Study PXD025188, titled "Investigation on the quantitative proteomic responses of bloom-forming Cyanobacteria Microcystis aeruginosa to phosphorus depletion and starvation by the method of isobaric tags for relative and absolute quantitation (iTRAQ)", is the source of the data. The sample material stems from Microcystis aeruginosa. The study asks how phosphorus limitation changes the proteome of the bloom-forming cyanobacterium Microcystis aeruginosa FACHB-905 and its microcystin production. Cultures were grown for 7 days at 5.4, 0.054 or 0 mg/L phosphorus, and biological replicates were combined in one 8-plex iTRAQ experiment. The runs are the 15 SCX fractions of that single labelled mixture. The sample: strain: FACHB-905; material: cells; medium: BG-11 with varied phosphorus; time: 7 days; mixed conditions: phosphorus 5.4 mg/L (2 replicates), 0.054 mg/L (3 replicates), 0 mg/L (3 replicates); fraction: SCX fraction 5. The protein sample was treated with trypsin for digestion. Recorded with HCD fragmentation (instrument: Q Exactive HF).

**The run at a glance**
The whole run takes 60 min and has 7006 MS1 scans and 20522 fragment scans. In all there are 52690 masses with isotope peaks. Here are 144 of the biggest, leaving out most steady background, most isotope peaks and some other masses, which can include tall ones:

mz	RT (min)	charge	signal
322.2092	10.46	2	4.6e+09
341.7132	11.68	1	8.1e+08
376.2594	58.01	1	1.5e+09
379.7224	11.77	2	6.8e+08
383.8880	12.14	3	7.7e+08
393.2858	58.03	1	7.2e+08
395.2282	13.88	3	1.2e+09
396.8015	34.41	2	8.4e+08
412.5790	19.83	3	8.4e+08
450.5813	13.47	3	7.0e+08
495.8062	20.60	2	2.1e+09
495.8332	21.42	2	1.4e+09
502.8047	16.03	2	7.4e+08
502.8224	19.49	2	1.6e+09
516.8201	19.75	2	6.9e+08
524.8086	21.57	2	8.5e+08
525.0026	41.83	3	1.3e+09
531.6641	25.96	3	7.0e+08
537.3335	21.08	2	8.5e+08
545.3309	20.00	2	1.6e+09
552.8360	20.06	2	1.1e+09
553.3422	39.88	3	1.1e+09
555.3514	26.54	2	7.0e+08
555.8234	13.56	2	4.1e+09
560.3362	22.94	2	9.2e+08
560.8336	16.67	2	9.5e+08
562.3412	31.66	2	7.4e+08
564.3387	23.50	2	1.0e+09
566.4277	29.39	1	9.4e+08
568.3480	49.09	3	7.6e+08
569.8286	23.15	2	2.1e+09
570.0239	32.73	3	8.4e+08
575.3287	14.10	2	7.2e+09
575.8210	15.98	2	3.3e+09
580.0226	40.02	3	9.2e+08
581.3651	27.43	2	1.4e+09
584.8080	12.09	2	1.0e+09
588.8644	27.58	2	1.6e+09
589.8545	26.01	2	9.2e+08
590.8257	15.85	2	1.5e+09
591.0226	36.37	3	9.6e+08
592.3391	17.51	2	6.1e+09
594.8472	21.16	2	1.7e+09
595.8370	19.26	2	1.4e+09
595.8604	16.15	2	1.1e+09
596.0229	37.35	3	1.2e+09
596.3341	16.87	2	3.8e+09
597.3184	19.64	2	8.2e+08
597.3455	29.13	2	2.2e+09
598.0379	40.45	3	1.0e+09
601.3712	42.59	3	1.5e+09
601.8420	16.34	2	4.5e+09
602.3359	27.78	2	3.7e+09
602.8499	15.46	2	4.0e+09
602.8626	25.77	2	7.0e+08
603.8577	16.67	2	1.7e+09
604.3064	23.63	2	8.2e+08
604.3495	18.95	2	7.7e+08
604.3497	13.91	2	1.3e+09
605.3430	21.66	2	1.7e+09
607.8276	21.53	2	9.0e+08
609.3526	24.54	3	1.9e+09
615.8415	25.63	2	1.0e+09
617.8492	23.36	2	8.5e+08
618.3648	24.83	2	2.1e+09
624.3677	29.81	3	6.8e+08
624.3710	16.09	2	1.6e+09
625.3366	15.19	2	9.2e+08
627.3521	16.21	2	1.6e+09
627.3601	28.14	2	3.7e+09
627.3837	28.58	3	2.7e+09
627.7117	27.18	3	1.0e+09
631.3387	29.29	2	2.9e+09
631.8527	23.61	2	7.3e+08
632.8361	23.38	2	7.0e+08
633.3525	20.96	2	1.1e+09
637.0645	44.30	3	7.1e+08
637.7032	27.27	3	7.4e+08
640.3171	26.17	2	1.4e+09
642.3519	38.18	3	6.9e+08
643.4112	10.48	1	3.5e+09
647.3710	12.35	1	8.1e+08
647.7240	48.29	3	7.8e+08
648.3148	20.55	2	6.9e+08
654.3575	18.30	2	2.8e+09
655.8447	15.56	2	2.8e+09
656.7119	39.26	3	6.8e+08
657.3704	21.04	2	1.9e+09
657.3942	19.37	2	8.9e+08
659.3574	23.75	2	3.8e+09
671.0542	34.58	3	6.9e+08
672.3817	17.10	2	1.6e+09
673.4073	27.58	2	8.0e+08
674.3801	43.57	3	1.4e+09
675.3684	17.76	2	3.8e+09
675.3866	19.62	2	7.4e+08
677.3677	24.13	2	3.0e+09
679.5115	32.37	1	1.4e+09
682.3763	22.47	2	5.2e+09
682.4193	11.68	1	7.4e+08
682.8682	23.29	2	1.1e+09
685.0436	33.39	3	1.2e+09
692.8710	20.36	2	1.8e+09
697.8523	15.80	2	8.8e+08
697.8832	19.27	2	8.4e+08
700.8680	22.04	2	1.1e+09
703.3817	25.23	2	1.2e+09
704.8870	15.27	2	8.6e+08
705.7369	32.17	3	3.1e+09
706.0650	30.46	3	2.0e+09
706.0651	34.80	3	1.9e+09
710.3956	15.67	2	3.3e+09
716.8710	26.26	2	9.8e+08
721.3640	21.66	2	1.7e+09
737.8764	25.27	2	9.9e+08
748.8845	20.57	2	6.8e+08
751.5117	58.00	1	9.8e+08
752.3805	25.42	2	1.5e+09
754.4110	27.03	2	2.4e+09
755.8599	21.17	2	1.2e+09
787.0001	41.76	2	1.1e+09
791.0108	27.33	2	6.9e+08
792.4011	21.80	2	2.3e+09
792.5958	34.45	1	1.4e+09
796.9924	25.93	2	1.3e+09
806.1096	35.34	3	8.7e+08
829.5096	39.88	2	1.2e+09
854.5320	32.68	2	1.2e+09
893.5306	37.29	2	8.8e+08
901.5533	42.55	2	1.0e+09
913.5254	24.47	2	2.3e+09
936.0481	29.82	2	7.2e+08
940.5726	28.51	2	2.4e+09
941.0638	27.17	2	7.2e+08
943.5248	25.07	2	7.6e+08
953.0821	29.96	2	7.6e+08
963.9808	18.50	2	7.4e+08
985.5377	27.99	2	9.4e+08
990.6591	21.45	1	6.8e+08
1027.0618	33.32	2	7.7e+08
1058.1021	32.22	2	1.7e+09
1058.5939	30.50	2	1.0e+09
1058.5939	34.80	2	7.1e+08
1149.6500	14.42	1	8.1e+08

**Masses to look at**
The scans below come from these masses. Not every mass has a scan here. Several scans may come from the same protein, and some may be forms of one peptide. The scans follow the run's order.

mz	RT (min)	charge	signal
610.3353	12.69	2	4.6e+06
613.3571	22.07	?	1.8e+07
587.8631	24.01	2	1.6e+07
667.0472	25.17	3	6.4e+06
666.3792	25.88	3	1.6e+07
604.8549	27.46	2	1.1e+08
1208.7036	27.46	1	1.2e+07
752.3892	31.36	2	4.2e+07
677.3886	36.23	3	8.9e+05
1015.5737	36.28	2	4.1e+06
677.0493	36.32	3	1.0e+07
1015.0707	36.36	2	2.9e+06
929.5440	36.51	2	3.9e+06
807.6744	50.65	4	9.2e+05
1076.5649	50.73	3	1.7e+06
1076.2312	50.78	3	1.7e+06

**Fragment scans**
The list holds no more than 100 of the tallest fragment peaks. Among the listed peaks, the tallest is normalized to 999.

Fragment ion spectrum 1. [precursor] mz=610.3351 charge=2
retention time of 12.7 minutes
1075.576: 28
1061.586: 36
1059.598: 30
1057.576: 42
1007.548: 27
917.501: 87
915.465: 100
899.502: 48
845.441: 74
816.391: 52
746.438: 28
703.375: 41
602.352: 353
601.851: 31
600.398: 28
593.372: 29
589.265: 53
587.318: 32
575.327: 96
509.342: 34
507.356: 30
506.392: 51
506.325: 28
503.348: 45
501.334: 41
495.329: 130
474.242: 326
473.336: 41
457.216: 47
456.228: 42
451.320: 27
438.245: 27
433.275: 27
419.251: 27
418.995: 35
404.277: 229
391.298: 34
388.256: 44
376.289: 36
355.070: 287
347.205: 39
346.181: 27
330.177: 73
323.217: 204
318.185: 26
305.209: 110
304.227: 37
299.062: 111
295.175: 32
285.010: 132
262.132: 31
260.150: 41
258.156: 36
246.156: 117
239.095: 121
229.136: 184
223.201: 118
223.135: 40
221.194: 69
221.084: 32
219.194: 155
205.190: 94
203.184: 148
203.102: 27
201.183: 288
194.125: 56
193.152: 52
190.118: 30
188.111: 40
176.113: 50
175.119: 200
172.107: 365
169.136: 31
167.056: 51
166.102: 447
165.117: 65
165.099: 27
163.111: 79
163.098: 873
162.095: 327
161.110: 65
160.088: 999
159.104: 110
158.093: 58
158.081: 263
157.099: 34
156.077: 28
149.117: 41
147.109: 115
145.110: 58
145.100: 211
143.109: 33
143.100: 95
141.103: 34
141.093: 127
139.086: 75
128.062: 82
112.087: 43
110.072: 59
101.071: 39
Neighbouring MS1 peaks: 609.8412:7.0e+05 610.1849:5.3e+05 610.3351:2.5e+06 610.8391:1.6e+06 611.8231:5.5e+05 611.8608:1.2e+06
Top candidate: [iTRAQ8plex]-VVQN[Deamidated]QGNR (favoured, 80%) / other (outside chance, 20%)
Source protein: Hydrogenase expression/formation protein (hypD, B0JKE7), if the peptide is right
Marked peaks:
- 474.242: y4
- 404.277: b1
- 175.119: y1
- 305.209: cleaved tag
- 158.093: y1-NH3
- 589.265: y5
- 816.391: y7
- 457.216: y4-NH3
- 503.348: b2
- 112.087: Imm-R-NH3
- 456.228: y4-H2O
- 101.071: Imm-Q
- 376.289: a1
- 746.438: b4
- 346.181: y3

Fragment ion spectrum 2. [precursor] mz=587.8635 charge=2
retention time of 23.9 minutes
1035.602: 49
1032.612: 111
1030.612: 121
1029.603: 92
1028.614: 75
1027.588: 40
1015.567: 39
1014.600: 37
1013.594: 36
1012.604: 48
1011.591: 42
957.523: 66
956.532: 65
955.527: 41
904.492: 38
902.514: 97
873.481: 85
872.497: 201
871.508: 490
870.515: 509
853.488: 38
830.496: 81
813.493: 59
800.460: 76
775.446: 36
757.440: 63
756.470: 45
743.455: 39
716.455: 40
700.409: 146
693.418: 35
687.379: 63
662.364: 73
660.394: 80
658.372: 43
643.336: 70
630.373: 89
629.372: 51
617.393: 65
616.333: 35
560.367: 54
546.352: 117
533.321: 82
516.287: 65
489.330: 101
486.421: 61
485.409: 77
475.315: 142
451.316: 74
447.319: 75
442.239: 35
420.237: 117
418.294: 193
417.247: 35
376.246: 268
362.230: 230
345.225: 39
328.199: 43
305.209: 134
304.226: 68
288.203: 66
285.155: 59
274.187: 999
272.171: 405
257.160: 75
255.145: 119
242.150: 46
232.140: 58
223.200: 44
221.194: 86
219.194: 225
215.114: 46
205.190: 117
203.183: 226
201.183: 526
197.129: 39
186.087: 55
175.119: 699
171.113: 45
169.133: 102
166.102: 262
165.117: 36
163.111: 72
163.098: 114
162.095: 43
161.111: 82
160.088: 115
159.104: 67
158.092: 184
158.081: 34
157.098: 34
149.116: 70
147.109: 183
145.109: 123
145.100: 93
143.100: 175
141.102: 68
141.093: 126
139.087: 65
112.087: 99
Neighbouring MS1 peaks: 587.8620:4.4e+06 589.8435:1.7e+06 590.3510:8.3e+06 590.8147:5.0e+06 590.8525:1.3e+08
Top candidate: [iTRAQ8plex]-GIALGNLGR (secure, 99%)
Source protein: Tetratricopeptide TPR_2 (MAE_58050, B0JIR9)
Marked peaks:
- 175.119: y1
- 362.230: b1
- 158.092: y1-NH3
- 700.409: y7
- 475.315: b2
- 305.209: cleaved tag
- 546.352: b3
- 112.087: Imm-R-NH3
- 830.496: b6
- 447.319: a2
- 516.287: y5
- 813.493: y8
- 232.140: y2
- 629.372: y6
- 215.114: y2-NH3
- 328.199: y3-NH3
- 716.455: b5
- 345.225: y3
- 442.239: y4-NH3

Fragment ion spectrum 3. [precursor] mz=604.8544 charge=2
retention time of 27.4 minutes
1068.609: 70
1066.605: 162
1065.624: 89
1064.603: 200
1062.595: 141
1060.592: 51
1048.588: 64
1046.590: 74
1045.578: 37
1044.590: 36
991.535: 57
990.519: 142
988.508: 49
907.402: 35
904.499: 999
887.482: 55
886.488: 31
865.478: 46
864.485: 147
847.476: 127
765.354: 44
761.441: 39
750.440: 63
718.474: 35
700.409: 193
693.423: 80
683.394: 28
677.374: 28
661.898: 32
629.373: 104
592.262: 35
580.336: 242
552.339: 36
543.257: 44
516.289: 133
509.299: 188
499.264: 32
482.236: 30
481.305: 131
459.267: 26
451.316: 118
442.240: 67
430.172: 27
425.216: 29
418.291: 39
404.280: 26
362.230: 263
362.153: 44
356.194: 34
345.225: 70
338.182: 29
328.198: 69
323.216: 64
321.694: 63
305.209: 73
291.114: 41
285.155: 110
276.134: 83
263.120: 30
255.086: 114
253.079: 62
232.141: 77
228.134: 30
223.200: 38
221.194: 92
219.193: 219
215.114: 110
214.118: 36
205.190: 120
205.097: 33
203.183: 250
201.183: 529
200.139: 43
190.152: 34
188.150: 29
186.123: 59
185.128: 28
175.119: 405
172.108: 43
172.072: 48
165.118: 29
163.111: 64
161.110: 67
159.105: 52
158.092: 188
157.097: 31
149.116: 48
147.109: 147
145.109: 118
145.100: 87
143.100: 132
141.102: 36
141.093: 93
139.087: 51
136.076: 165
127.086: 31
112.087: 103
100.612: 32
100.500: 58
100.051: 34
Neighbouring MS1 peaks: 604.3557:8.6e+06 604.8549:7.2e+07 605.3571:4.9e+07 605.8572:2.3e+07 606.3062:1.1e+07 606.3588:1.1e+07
Top candidate: [iTRAQ8plex]-GFALGNLGR (secure, 99%)
Source protein: a variant or close relative of Tetratricopeptide TPR_2 (MAE_58050, B0JIR9)
Marked peaks:
- 175.119: y1
- 362.230: b1
- 580.336: b3
- 700.409: y7
- 509.299: b2
- 158.092: y1-NH3
- 864.485: b6
- 516.289: y5
- 481.305: a2
- 847.476: y8
- 285.155: int. LGN
- 215.114: y2-NH3
- 629.373: y6
- 112.087: Imm-R-NH3
- 693.423: b4
- 232.141: y2
- 345.225: y3
- 328.198: y3-NH3
- 442.240: y4-NH3
- 750.440: b5
- 552.339: a3
- 356.194: int. ALGN
- 499.264: y5-NH3
- 459.267: y4

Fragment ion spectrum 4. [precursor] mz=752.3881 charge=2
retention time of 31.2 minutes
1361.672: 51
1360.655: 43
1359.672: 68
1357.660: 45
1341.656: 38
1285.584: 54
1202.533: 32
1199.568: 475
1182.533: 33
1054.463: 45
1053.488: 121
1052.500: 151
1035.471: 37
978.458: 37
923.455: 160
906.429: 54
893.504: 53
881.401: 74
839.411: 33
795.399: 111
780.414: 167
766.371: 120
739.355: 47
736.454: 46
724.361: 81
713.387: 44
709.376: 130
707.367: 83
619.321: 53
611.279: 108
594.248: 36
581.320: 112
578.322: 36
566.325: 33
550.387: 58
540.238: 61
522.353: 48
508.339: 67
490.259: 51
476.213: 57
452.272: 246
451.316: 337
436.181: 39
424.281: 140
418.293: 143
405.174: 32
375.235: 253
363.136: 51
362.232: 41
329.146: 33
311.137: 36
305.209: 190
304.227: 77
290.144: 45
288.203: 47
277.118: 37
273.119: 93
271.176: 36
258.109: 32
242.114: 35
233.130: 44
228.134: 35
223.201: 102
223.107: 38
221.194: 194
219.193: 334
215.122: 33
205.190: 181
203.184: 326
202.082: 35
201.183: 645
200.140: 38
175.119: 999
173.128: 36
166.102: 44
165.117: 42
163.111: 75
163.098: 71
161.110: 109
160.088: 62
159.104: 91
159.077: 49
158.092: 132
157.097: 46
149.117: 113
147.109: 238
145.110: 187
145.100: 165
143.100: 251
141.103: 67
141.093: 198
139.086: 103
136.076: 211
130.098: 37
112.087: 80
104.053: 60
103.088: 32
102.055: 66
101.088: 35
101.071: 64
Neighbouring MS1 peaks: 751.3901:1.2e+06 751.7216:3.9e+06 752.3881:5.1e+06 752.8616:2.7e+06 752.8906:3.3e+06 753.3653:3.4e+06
Top candidate: [iTRAQ8plex]-FEQAIASYDR (uncertain, 50%) / [iTRAQ8plex]-FEQALASYDR (uncertain, 50%)
Mass alone cannot separate the I and L versions.
Source protein: Tetratricopeptide TPR_2 (MAE_58050, B0JIR9)
Marked peaks, taking the likeliest candidate:
- 175.119: y1
- 452.272: b1
- 136.076: Imm-Y
- 780.414: b4
- 923.455: y8
- 1052.500: y9
- 424.281: a1
- 158.092: y1-NH3
- 709.376: b3
- 581.320: b2
- 795.399: y7
- 611.279: y5
- 273.119: y2-NH3
- 724.361: y6
- 112.087: Imm-R-NH3
- 102.055: Imm-E
- 101.071: Imm-Q
- 540.238: y4
- 906.429: y8-NH3
- 893.504: b5
- 290.144: y2
- 436.181: y3-NH3
- 1035.471: y9-NH3
- 594.248: y5-NH3
- 329.146: int. EQA

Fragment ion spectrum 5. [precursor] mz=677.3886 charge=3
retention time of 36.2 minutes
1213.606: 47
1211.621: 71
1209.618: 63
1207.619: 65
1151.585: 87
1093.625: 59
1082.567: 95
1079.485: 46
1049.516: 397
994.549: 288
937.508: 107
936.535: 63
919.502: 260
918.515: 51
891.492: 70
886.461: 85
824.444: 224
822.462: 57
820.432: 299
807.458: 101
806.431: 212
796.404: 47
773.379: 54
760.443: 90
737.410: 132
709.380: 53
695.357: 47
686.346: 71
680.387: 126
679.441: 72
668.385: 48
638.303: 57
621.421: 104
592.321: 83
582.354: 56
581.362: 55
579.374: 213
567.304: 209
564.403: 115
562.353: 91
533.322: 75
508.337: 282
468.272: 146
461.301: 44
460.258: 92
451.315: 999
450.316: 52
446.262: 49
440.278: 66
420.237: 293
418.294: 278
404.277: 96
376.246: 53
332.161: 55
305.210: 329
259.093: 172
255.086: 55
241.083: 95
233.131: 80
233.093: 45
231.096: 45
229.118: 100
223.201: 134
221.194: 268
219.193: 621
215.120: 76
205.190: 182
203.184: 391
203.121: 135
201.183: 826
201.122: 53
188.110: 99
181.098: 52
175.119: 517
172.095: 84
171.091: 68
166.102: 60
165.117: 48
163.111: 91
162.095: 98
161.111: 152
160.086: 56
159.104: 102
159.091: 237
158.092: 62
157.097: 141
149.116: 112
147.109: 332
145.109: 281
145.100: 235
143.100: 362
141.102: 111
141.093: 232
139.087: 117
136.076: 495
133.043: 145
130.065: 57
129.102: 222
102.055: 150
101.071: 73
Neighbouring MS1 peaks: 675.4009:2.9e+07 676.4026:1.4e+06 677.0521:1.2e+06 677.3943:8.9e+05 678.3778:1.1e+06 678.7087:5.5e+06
Top candidate: [iTRAQ8plex]-DFLGSLGVEEGGLK[iTRAQ8plex] selected as M+1 (secure, 99%)
Source protein: Ribosome-binding ATPase YchF (ychF, B0JHK9)
Marked peaks:
- 451.315: y1
- 305.210: cleaved tag
- 420.237: b1
- 994.549: b7
- 919.502: b6-H2O
- 824.444: b5
- 806.431: b5-H2O
- 567.304: b2
- 102.055: Imm-E
- 737.410: b4
- 680.387: b3
- 564.403: y2
- 621.421: y3
- 460.258: y6-NH3++
- 936.535: y6
- 1093.625: b8
- 918.515: y6-H2O

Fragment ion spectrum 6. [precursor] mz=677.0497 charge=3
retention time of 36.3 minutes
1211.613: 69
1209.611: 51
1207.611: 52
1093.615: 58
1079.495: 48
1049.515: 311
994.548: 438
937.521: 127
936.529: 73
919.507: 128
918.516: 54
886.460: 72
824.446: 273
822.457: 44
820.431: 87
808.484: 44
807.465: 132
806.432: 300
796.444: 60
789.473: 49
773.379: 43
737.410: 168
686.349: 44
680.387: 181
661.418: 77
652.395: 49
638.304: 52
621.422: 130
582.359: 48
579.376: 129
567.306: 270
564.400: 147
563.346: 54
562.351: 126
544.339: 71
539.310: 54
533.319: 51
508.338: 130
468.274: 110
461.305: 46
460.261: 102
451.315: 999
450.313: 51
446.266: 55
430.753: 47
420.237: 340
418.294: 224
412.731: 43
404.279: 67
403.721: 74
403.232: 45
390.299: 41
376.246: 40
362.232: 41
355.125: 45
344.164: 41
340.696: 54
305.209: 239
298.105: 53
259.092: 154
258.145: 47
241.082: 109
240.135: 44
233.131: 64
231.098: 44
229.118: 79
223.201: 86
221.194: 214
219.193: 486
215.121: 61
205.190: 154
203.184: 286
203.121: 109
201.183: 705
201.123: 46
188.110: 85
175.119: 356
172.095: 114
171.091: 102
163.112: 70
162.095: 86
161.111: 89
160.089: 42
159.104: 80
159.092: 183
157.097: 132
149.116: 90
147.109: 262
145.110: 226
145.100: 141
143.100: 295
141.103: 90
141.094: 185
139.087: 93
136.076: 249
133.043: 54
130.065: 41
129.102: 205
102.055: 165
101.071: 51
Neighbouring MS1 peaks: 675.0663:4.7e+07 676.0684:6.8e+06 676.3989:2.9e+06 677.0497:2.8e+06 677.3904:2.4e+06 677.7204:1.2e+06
Top candidate: [iTRAQ8plex]-DFLGSLGVEEGGLK[iTRAQ8plex] (secure, 99%)
Source protein: Ribosome-binding ATPase YchF (ychF, B0JHK9)
Marked peaks:
- 451.315: y1
- 994.548: b7
- 420.237: b1
- 806.432: b5-H2O
- 824.446: b5
- 567.306: b2
- 305.209: cleaved tag
- 680.387: b3
- 737.410: b4
- 102.055: Imm-E
- 564.400: y2
- 621.422: y3
- 919.507: b6-H2O
- 937.521: b6
- 661.418: y4-NH3
- 936.529: y6
- 796.444: y13-H2O++
- 1093.615: b8
- 918.516: y6-H2O
- 539.310: a2
- 789.473: y5-H2O
- 652.395: a3
- 258.145: int. LGS
- 240.135: int. LGS-H2O

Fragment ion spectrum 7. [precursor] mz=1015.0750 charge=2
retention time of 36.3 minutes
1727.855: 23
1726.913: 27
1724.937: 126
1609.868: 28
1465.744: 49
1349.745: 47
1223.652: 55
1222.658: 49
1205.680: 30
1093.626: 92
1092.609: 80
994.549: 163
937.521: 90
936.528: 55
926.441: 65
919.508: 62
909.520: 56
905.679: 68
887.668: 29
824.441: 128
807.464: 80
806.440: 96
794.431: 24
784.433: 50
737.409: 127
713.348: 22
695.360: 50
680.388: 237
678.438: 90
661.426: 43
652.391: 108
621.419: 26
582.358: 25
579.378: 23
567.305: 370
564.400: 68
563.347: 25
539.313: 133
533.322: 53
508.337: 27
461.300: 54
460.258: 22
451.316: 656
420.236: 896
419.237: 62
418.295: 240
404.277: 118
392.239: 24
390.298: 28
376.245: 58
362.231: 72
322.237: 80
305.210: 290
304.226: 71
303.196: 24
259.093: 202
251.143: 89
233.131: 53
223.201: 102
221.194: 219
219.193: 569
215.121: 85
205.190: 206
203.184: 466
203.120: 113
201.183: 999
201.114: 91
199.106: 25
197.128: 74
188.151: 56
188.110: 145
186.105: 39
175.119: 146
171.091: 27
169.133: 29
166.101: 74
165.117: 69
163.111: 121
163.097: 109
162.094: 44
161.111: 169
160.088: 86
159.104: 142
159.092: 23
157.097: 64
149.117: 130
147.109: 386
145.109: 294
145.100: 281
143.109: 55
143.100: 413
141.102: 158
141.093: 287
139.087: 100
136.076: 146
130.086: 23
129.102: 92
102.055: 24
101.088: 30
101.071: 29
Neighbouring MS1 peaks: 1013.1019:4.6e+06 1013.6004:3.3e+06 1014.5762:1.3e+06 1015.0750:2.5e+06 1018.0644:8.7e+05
Same neutral mass as scan 6, in a different charge state and at about the same time. Recurring here: that scan's b5, b6, b7, b8, y1, y2, y3 and y6.
Top candidate: [iTRAQ8plex]-DFLGSLGVEEGGLK[iTRAQ8plex] (secure, 99%)
Source protein: Ribosome-binding ATPase YchF (ychF, B0JHK9)
Marked peaks:
- 420.236: b1
- 451.316: y1
- 567.305: b2
- 305.210: cleaved tag
- 680.388: b3
- 994.549: b7
- 539.313: a2
- 824.441: b5
- 737.409: b4
- 652.391: a3
- 806.440: b5-H2O
- 1093.626: b8
- 937.521: b6
- 678.438: y4
- 1092.609: y8
- 564.400: y2
- 919.508: b6-H2O
- 1223.652: b9 isotope
- 936.528: y6
- 1465.744: b12
- 1222.658: b9
- 1349.745: y11
- 661.426: y4-NH3
- 1205.680: y9
- 621.419: y3
- 102.055: Imm-E
- 392.239: a1

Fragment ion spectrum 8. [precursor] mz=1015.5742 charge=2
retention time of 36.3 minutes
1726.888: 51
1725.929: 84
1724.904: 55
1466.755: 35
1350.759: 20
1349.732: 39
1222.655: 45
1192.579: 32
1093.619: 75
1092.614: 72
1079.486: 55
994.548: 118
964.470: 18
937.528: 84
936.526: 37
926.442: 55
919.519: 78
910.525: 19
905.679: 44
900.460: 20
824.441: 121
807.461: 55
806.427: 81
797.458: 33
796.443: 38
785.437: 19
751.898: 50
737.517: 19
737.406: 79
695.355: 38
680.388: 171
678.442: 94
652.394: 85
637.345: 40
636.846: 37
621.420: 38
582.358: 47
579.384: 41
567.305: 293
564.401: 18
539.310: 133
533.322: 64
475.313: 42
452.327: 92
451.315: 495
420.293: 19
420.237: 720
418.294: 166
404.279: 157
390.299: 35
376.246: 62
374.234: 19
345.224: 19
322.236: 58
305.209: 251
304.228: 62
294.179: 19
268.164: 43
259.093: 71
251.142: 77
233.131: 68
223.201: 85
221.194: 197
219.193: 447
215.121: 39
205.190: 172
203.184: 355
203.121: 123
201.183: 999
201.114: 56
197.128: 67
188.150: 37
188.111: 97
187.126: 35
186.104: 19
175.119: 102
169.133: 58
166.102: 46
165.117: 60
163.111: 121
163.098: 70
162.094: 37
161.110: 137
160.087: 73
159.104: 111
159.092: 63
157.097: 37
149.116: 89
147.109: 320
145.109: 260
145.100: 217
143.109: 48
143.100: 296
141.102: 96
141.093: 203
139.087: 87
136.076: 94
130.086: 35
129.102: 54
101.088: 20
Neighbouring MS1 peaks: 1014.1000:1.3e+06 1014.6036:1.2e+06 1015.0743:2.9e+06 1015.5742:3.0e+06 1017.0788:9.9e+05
Top candidate: [iTRAQ8plex]-DFLGSLGVEEGGLK[iTRAQ8plex] selected as M+1 (secure, 99%)
Source protein: Ribosome-binding ATPase YchF (ychF, B0JHK9)
Marked peaks:
- 420.237: b1
- 451.315: y1
- 567.305: b2
- 305.209: cleaved tag
- 680.388: b3
- 539.310: a2
- 824.441: b5
- 994.548: b7
- 678.442: y4
- 652.394: a3
- 937.528: b6
- 806.427: b5-H2O
- 737.406: b4
- 919.519: b6-H2O
- 1093.619: b8
- 1092.614: y8
- 1222.655: b9
- 796.443: y13-H2O++
- 621.420: y3
- 936.526: y6
- 564.401: y2

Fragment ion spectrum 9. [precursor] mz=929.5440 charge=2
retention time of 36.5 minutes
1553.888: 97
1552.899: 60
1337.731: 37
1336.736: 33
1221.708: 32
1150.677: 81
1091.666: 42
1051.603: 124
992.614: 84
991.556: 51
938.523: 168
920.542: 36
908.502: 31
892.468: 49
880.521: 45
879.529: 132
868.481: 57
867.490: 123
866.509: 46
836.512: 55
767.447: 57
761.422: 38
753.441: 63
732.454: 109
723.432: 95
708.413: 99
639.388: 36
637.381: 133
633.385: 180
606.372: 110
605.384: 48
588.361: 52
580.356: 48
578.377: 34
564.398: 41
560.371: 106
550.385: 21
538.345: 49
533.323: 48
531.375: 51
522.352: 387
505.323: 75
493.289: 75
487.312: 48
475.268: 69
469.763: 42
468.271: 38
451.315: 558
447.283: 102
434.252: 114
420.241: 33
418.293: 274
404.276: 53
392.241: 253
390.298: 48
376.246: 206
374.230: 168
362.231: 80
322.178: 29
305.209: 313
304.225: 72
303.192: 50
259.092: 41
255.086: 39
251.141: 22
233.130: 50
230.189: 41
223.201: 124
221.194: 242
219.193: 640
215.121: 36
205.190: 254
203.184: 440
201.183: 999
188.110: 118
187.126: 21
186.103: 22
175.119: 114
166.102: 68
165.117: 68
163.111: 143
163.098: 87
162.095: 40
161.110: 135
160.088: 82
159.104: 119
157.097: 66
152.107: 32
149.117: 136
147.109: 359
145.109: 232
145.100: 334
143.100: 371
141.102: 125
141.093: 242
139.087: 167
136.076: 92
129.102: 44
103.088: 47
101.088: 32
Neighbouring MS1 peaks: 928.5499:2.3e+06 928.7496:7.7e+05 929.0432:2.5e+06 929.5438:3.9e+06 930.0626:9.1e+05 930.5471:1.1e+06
Top candidate: [iTRAQ8plex]-STLFNALVAN[Deamidated]AK[iTRAQ8plex] (secure, 99%)
Source protein: Ribosome-binding ATPase YchF (ychF, B0JHK9)
Marked peaks:
- 451.315: y1
- 522.352: y2
- 305.209: cleaved tag
- 392.241: b1
- 938.523: b6
- 637.381: y3
- 1051.603: b7
- 867.490: b5
- 606.372: b3
- 708.413: y4
- 1150.677: b8
- 505.323: y2-NH3
- 493.289: b2
- 753.441: b4
- 588.361: b3-H2O
- 1337.731: b10 isotope
- 920.542: precursor-H2O++
- 578.377: a3
- 1336.736: b10
- 1221.708: b9

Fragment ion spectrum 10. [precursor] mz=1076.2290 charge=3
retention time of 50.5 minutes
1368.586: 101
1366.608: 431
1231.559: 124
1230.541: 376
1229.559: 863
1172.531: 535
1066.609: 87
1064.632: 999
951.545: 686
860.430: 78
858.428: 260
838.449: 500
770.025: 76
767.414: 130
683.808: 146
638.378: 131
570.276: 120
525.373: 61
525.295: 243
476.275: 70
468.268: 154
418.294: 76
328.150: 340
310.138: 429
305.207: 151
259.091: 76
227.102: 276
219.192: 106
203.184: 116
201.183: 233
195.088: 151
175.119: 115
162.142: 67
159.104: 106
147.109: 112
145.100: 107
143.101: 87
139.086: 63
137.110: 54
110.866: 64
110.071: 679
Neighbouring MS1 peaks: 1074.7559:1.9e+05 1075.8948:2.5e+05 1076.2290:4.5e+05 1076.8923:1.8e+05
Top candidate: [iTRAQ8plex]-YGIEAILPETIELIHGPGC[Carbamidomethyl]PVC[Carbamidomethyl]VMPR selected as M+1 (probable, 90%)
Source protein: Hydrogenase expression/formation protein (hypD, B0JKE7)
Marked peaks:
- 1064.632: b7
- 1229.559: y11
- 951.545: b6
- 110.071: Imm-H
- 1172.531: y10
- 838.449: b5
- 1366.608: y12
- 310.138: int. PET-H2O
- 328.150: int. PET
- 227.102: int. PE
- 858.428: y7
- 525.295: b2
- 468.268: b1
- 195.088: int. HG
- 683.808: y12++
- 638.378: b3
- 767.414: b4
- 570.276: int. PETIE
- 175.119: y1

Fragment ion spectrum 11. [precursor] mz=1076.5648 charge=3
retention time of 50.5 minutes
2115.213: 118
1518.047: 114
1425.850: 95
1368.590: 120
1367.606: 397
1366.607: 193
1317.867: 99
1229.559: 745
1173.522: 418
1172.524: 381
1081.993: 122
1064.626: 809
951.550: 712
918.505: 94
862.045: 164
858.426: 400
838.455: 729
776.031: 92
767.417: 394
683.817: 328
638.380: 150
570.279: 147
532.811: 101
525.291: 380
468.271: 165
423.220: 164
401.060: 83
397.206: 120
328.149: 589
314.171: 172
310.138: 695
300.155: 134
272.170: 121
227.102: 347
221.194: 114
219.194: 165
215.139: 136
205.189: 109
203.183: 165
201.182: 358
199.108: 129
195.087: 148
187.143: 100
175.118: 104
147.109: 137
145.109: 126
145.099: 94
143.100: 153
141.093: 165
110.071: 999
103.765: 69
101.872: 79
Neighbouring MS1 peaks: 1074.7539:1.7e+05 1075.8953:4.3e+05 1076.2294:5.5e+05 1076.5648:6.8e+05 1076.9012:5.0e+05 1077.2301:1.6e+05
Top candidate: [iTRAQ8plex]-YGIEAILPETIELIHGPGC[Carbamidomethyl]PVC[Carbamidomethyl]VMPR selected as M+2 (secure, 99%)
Source protein: Hydrogenase expression/formation protein (hypD, B0JKE7)
Marked peaks:
- 110.071: Imm-H
- 1064.626: b7
- 1229.559: y11
- 838.455: b5
- 951.550: b6
- 310.138: int. PET-H2O
- 328.149: int. PET
- 1173.522: y10 isotope
- 858.426: y7
- 1367.606: y12 isotope
- 767.417: b4
- 1172.524: y10
- 525.291: b2
- 227.102: int. PE
- 683.817: y12++
- 1366.607: y12
- 314.171: int. IEA
- 468.271: b1
- 638.380: b3
- 195.087: int. HG
- 215.139: int. TI
- 300.155: int. GIE
- 199.108: int. PE-CO
- 272.170: y2
- 175.118: y1
- 187.143: int. TI-CO

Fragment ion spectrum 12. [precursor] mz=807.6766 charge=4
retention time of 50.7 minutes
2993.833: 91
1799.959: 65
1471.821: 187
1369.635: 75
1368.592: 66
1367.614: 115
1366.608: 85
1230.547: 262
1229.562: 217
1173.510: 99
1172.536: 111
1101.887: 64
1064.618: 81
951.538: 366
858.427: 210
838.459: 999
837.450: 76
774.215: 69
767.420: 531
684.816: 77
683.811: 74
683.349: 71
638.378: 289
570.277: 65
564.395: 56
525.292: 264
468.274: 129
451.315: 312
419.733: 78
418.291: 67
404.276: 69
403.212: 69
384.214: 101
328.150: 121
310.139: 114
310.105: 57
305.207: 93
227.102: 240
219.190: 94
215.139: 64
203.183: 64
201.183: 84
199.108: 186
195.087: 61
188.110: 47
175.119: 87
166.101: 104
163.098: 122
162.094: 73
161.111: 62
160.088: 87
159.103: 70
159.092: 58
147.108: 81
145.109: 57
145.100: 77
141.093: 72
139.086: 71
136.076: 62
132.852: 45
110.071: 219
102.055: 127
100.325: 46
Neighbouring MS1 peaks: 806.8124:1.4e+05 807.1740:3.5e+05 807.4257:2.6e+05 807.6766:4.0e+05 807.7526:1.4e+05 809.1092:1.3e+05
Top candidate: [iTRAQ8plex]-YGIEAILPETIELIHGPGC[Carbamidomethyl]PVC[Carbamidomethyl]VMPR selected as M+2 (secure, 99%)
Source protein: Hydrogenase expression/formation protein (hypD, B0JKE7)
Marked peaks:
- 838.459: b5
- 767.420: b4
- 951.538: b6
- 638.378: b3
- 525.292: b2
- 227.102: int. PE
- 110.071: Imm-H
- 1229.562: y11
- 858.427: y7
- 199.108: int. PE-CO
- 468.274: b1
- 102.055: Imm-E
- 328.150: int. PET
- 1367.614: y12 isotope
- 310.139: int. PET-H2O
- 1172.536: y10
- 175.119: y1
- 1366.608: y12
- 1064.618: b7
- 683.811: y12++
- 403.212: y3
- 570.277: int. PETIE
- 215.139: int. TI
- 136.076: Imm-Y
- 195.087: int. HG

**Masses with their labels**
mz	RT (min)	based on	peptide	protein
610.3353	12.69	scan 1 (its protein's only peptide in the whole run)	[iTRAQ8plex]-VVQN[Deamidated]QGNR (uncertain)	hypD, if the peptide is right (rests on one peptide)
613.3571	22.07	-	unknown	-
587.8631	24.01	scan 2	[iTRAQ8plex]-GIALGNLGR	Tetratricopeptide TPR_2 (B0JIR9)
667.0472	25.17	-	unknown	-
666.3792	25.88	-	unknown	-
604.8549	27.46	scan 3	[iTRAQ8plex]-GFALGNLGR	a variant or close relative of Tetratricopeptide TPR_2 (B0JIR9)
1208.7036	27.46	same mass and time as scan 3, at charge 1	[iTRAQ8plex]-GFALGNLGR	a variant or close relative of Tetratricopeptide TPR_2 (B0JIR9)
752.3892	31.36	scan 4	[iTRAQ8plex]-FEQAIASYDR (I or L uncertain)	Tetratricopeptide TPR_2 (B0JIR9)
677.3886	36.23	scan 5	[iTRAQ8plex]-DFLGSLGVEEGGLK[iTRAQ8plex] selected as M+1	ychF
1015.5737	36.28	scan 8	[iTRAQ8plex]-DFLGSLGVEEGGLK[iTRAQ8plex] selected as M+1	ychF
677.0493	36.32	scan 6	[iTRAQ8plex]-DFLGSLGVEEGGLK[iTRAQ8plex]	ychF
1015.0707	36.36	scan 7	[iTRAQ8plex]-DFLGSLGVEEGGLK[iTRAQ8plex]	ychF
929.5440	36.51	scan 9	[iTRAQ8plex]-STLFNALVAN[Deamidated]AK[iTRAQ8plex]	ychF
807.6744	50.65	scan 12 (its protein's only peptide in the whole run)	[iTRAQ8plex]-YGIEAILPETIELIHGPGC[Carbamidomethyl]PVC[Carbamidomethyl]VMPR selected as M+2	hypD (rests on one peptide)
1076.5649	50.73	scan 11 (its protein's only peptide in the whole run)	[iTRAQ8plex]-YGIEAILPETIELIHGPGC[Carbamidomethyl]PVC[Carbamidomethyl]VMPR selected as M+2	hypD (rests on one peptide)
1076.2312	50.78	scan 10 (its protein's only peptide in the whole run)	[iTRAQ8plex]-YGIEAILPETIELIHGPGC[Carbamidomethyl]PVC[Carbamidomethyl]VMPR selected as M+1	hypD (rests on one peptide)

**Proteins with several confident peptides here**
- Scans 2, 3 and 4: 3 peptides of Tetratricopeptide TPR_2 (MAE_58050, B0JIR9) or of its close relatives.
- Scans 5, 6, 7, 8 and 9: 2 peptides of Ribosome-binding ATPase YchF (ychF, B0JHK9). These scans cover residues 15-26 and 254-267 of its 363 residues.